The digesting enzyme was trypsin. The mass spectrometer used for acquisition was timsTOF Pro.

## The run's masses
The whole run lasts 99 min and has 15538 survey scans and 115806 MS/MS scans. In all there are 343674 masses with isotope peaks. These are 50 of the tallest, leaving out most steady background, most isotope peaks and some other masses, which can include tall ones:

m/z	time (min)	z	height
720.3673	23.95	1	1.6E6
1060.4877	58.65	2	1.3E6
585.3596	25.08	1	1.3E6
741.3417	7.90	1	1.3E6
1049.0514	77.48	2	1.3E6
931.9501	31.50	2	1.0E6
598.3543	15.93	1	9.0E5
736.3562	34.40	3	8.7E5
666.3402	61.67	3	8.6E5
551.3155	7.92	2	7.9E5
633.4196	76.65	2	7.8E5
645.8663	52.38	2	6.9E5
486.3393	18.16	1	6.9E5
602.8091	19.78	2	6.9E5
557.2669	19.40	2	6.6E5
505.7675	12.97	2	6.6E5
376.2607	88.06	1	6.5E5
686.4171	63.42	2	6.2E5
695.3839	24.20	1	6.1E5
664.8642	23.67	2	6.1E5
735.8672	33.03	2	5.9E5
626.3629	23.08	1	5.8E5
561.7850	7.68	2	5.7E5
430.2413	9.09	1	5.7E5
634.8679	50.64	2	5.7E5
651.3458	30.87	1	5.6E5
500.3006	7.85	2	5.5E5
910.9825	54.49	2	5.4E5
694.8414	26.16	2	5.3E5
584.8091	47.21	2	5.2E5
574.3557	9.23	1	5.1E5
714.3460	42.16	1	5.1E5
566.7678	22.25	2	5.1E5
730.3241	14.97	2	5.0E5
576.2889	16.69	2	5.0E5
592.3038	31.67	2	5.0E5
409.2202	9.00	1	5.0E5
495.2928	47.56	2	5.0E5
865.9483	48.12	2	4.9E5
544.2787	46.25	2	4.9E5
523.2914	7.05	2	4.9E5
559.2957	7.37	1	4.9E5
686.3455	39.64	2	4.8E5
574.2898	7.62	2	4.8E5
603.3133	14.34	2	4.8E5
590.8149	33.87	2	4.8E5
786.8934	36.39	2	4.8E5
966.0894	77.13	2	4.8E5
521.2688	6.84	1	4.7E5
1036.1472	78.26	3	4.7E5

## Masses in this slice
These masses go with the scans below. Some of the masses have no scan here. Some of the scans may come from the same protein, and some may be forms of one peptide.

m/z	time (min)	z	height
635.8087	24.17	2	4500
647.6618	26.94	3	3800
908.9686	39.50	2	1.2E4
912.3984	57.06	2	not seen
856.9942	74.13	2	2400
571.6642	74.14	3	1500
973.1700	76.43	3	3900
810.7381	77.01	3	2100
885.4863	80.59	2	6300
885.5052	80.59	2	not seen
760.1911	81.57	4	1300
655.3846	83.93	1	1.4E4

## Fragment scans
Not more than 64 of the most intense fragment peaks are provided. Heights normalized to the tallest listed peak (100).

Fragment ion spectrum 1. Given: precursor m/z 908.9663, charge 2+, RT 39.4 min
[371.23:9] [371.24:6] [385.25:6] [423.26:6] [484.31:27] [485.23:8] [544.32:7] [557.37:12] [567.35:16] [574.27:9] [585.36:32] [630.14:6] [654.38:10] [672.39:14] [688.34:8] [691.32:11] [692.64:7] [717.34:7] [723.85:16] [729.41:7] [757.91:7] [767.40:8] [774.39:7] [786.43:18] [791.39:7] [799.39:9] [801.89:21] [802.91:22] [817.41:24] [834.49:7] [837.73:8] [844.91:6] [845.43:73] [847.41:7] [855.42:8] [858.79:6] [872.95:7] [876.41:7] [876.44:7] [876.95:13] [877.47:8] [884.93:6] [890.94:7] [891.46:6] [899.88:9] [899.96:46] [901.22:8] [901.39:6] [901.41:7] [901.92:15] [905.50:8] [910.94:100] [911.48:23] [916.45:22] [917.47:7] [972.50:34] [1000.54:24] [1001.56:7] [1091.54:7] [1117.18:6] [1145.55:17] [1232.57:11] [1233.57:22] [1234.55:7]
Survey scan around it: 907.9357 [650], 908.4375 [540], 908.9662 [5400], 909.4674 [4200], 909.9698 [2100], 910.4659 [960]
Possible identities:
  SIGILTSGGDAPGM(+15.99)NAAIR 99%
Ion assignments:
371.23 → b4
484.31 → b5
544.32 → y5
557.37 → a6
567.35 → b6-H2O
585.36 → b6
654.38 → b7-H2O
672.39 → b7
723.85 → y15++
729.41 → b8
786.43 → b9
845.43 → y8
899.96 → parent-H2O++
916.45 → y9
972.50 → b11
1145.55 → y12
1232.57 → y13

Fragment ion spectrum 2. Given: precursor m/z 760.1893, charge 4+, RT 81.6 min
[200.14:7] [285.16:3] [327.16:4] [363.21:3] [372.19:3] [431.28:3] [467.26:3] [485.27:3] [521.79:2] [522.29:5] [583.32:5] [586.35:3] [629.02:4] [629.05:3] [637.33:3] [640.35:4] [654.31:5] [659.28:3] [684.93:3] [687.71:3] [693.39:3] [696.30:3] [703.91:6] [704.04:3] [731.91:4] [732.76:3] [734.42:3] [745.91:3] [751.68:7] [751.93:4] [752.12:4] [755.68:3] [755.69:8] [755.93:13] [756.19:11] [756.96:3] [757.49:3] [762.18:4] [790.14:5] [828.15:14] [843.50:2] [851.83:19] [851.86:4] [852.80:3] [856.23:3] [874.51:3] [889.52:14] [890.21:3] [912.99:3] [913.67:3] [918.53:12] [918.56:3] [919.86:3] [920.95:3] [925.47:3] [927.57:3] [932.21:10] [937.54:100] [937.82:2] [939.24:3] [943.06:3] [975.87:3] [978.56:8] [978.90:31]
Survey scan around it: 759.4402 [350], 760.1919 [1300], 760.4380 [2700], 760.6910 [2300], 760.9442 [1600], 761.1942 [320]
Possible identities:
  NLGSIADLTRLPSALFVIDVLKENIAVR 60%
Ion assignments:
285.16 → b3
372.19 → b4
467.26 → b5-H2O
485.27 → b5
654.31 → b7-NH3
752.12 → y20+++
755.69 → parent-H2O++++
755.93 → parent-NH3++++
756.19 → parent-NH3++++ iso1
828.15 → y22+++
851.83 → y23+++
889.52 → y24+++
918.53 → y25+++
937.54 → y26+++

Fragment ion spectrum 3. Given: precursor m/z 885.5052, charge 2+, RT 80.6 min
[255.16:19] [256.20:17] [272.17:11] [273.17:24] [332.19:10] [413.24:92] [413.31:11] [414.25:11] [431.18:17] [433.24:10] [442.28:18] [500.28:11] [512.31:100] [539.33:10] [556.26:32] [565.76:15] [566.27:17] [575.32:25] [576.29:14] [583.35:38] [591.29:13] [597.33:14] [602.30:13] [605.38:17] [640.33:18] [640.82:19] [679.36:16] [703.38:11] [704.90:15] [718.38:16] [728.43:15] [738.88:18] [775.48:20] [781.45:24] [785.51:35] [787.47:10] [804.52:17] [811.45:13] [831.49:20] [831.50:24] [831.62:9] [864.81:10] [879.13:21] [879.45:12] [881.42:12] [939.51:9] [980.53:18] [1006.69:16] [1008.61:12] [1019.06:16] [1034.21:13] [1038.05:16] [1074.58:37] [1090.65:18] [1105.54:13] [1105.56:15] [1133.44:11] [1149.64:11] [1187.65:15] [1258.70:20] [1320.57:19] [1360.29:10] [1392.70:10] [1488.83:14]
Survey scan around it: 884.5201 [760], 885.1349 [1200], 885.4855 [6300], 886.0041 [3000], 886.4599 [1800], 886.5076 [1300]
Possible identities:
  (+57.02)-IIEVAINELTAITGQK 40%
Ion assignments:
256.20 → a2
332.19 → y3
413.24 → b3
433.24 → y4
512.31 → b4
583.35 → b5
831.49 → y8
939.51 → b8
1074.58 → y10
1187.65 → y11
1258.70 → y12

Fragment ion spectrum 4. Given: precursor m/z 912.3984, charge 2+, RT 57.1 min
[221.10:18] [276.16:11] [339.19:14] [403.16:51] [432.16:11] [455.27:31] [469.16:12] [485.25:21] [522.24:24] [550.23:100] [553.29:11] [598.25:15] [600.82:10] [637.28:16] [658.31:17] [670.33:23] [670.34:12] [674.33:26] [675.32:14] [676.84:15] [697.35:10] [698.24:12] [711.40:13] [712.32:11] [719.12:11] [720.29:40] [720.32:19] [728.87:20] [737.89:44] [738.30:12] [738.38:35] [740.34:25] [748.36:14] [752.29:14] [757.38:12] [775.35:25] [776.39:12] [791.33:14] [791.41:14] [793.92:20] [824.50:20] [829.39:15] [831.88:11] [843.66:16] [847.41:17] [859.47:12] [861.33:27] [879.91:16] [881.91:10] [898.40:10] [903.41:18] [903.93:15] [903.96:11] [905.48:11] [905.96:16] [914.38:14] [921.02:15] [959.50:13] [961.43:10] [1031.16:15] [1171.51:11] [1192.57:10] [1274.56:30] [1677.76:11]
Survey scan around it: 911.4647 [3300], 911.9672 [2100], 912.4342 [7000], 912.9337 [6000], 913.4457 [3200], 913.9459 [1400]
Possible identities:
  (-17.03)-QYAGFSTAEESNAFYR 90%
Ion assignments:
403.16 → b4
485.25 → y3
522.24 → a5
550.23 → b5
670.33 → y5
720.29 → b7-H2O
738.30 → b7
740.34 → y6-NH3
757.38 → y6
775.35 → y14++
791.33 → b8-H2O
903.41 → parent-H2O++
1274.56 → y11

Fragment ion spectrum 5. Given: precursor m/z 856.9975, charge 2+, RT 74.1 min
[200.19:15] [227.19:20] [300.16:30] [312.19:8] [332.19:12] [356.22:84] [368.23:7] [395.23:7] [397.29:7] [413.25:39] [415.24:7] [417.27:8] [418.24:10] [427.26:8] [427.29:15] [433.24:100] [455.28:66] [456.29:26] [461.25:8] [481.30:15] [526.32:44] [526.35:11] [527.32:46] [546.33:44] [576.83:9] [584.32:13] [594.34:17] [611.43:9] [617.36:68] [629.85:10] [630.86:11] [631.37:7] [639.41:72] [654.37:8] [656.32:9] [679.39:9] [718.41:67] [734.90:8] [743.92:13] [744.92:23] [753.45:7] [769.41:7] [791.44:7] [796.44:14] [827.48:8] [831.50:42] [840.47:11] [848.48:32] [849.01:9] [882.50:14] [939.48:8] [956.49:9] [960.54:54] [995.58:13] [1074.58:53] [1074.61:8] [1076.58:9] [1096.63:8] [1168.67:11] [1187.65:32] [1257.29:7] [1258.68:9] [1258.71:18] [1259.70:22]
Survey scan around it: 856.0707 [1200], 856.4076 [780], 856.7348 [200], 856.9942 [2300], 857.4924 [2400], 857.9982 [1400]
Possible identities:
  IIEVAINELTAITGQK 99%
Ion assignments:
300.16 → int(EVA)
332.19 → y3
356.22 → b3
427.29 → a4
433.24 → y4
455.28 → b4
526.32 → b5
546.33 → y5
594.34 → y11++
617.36 → y6
629.85 → y12++
639.41 → b6
679.39 → y13++
718.41 → y7
734.90 → y14-H2O++
743.92 → y14++
753.45 → b7
791.44 → y15-H2O++
831.50 → y8
848.48 → parent-NH3++
882.50 → b8
960.54 → y9
995.58 → b9
1074.58 → y10
1096.63 → b10
1187.65 → y11
1258.71 → y12
1259.70 → y12 iso1

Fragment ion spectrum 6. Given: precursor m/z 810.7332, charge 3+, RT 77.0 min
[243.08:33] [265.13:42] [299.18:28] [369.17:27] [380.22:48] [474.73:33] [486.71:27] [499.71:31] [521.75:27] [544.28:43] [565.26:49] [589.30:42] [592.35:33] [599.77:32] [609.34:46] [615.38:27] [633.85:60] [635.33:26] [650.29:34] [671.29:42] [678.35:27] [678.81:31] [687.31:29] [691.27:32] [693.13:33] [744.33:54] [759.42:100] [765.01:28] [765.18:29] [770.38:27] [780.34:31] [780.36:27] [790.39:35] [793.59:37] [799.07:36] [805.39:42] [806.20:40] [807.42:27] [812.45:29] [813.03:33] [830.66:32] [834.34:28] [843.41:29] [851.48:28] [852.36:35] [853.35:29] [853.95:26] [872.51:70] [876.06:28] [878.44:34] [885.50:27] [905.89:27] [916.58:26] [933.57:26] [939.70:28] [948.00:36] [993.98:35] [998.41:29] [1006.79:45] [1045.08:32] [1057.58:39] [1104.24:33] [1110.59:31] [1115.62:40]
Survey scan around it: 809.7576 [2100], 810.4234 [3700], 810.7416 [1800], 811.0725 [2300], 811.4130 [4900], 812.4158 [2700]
Possible identities:
  FGM(+15.99)ADQVSYISTGGGALLEAIEGK 60%
Ion assignments:
380.22 → y7++
759.42 → y7
834.34 → b8-H2O
852.36 → b8
872.51 → y8
998.41 → b9-NH3
1057.58 → y11

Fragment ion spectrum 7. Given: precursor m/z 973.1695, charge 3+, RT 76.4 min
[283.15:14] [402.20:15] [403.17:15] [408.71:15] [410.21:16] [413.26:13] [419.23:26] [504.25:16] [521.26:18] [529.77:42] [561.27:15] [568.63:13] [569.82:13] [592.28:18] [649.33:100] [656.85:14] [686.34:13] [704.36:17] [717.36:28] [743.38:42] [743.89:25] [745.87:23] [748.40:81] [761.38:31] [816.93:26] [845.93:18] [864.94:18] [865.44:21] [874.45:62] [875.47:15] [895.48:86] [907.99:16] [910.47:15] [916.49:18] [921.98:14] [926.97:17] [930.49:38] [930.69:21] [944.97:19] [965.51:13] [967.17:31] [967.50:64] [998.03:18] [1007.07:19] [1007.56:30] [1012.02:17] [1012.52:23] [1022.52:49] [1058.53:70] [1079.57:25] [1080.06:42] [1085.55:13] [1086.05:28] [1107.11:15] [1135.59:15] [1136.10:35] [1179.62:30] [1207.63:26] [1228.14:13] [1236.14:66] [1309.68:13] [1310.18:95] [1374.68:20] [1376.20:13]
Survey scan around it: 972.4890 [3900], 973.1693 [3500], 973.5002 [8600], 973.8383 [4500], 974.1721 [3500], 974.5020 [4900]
Possible identities:
  GLEFGGSLIRPEATGFGGLYFVNQM(+15.99)LK 99%
Ion assignments:
504.25 → b5
521.26 → y8-NH3++
529.77 → y8++
561.27 → b6
649.33 → y5
743.38 → b15++
748.40 → y6
761.38 → b8
816.93 → b16++
864.94 → b18-H2O++
865.44 → b18-NH3++
895.48 → y7
921.98 → b19-NH3++
930.49 → b19++
967.17 → parent-H2O+++
967.50 → parent-NH3+++
1012.02 → b20++
1012.52 → b20++ iso1
1022.52 → y18++
1058.53 → y8
1085.55 → b21++
1086.05 → b21++ iso1
1135.59 → y20++
1207.63 → y22++
1236.14 → y23++
1309.68 → y24++

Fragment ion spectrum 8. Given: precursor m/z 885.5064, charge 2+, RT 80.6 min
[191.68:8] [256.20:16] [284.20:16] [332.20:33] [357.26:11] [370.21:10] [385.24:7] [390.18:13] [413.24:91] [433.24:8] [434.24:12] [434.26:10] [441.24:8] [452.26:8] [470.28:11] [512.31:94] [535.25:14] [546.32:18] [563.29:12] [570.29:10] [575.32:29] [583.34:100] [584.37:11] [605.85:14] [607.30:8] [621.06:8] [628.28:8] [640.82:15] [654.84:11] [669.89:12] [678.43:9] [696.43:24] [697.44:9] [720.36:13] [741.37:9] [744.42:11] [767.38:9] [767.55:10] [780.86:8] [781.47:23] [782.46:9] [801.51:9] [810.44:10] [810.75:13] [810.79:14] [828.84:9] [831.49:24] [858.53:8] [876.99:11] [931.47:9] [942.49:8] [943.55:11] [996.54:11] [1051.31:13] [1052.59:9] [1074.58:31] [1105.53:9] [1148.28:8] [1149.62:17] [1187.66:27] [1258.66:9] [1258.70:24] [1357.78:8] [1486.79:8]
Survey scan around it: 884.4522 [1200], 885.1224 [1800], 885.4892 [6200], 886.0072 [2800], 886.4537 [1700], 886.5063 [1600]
Relative to scan 5, the neutral mass is about 57.02 Da heavier. The peaks in common include that scan's y3, y4, y5, y8, y10, y11 and y12. Moved by the same mass: scan 5's b3 to 413.24, b4 to 512.31, b5 to 583.34, b6 to 696.43, b9 to 1052.59.
Possible identities:
  (+57.02)-IIEVAINELTAITGQK 75%
Ion assignments:
256.20 → a2
284.20 → b2
332.20 → y3
385.24 → a3
413.24 → b3
433.24 → y4
512.31 → b4
546.32 → y5
583.34 → b5
678.43 → b6-H2O
696.43 → b6
831.49 → y8
876.99 → parent-NH3++
1052.59 → b9
1074.58 → y10
1187.66 → y11
1258.70 → y12
1357.78 → y13
1486.79 → y14

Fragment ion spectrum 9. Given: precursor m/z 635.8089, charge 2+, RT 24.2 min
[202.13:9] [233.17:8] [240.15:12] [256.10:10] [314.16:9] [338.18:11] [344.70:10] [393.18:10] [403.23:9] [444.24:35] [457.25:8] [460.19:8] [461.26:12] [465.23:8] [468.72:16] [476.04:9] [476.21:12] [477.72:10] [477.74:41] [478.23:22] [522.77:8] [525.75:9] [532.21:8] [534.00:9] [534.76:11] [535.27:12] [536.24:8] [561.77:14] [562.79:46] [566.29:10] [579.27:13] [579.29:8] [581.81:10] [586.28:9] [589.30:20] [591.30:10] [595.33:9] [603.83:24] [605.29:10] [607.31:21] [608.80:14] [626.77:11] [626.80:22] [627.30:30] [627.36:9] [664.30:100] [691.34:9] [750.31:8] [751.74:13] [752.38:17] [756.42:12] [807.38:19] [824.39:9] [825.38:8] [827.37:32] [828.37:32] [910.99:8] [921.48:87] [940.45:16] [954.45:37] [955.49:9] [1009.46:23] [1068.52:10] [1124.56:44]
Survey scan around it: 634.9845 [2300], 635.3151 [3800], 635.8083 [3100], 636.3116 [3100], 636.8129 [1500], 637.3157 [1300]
Possible identities:
  TTQLYP(+15.99)NDFR 25%
Ion assignments:
444.24 → b4
525.75 → y8-H2O++
534.76 → y8++
589.30 → b5-H2O
607.31 → b5
626.80 → parent-H2O++
627.30 → parent-NH3++
664.30 → y5
827.37 → y6
828.37 → y6 iso1
940.45 → y7
1068.52 → y8

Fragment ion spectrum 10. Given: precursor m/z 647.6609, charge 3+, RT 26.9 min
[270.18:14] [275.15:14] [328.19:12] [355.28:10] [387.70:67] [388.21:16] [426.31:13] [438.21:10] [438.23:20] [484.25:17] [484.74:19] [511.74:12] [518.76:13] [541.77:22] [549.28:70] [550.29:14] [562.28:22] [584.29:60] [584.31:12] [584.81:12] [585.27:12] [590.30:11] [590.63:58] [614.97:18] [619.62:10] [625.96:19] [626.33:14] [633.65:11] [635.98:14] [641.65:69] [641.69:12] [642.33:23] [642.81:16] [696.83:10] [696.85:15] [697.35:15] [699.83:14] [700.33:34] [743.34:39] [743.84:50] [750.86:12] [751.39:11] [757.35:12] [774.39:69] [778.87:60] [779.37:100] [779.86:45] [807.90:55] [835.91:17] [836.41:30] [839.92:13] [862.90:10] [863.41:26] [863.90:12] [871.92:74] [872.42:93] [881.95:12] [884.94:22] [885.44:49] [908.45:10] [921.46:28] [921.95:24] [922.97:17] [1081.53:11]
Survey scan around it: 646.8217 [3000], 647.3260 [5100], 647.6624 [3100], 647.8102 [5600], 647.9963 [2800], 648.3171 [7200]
Possible identities:
  VVEIQHNVM(+15.99)TPQPYNR 90%
Ion assignments:
387.70 → y6++
438.23 → y7++
511.74 → y8++
549.28 → y4
584.29 → b10++
626.33 → parent-CH4SO+++
641.65 → parent-H2O+++
696.85 → b12++
697.35 → b12++ iso1
750.86 → y12++
757.35 → y6-NH3
774.39 → y6
839.92 → y14-CH4SO++
862.90 → y14-H2O++
863.41 → y14-NH3++
871.92 → y14++
872.42 → y14++ iso1
921.46 → y15++

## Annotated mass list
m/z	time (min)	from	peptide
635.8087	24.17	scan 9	TTQLYP(+15.99)NDFR (only a guess)
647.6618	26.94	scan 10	VVEIQHNVM(+15.99)TPQPYNR
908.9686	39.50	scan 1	SIGILTSGGDAPGM(+15.99)NAAIR
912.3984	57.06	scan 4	(-17.03)-QYAGFSTAEESNAFYR
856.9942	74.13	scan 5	IIEVAINELTAITGQK
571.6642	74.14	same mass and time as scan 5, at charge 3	IIEVAINELTAITGQK
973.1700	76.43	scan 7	GLEFGGSLIRPEATGFGGLYFVNQM(+15.99)LK
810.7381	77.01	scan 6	FGM(+15.99)ADQVSYISTGGGALLEAIEGK (uncertain)
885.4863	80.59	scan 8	(+57.02)-IIEVAINELTAITGQK (uncertain)
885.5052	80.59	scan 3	(+57.02)-IIEVAINELTAITGQK (only a guess)
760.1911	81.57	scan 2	NLGSIADLTRLPSALFVIDVLKENIAVR (uncertain)
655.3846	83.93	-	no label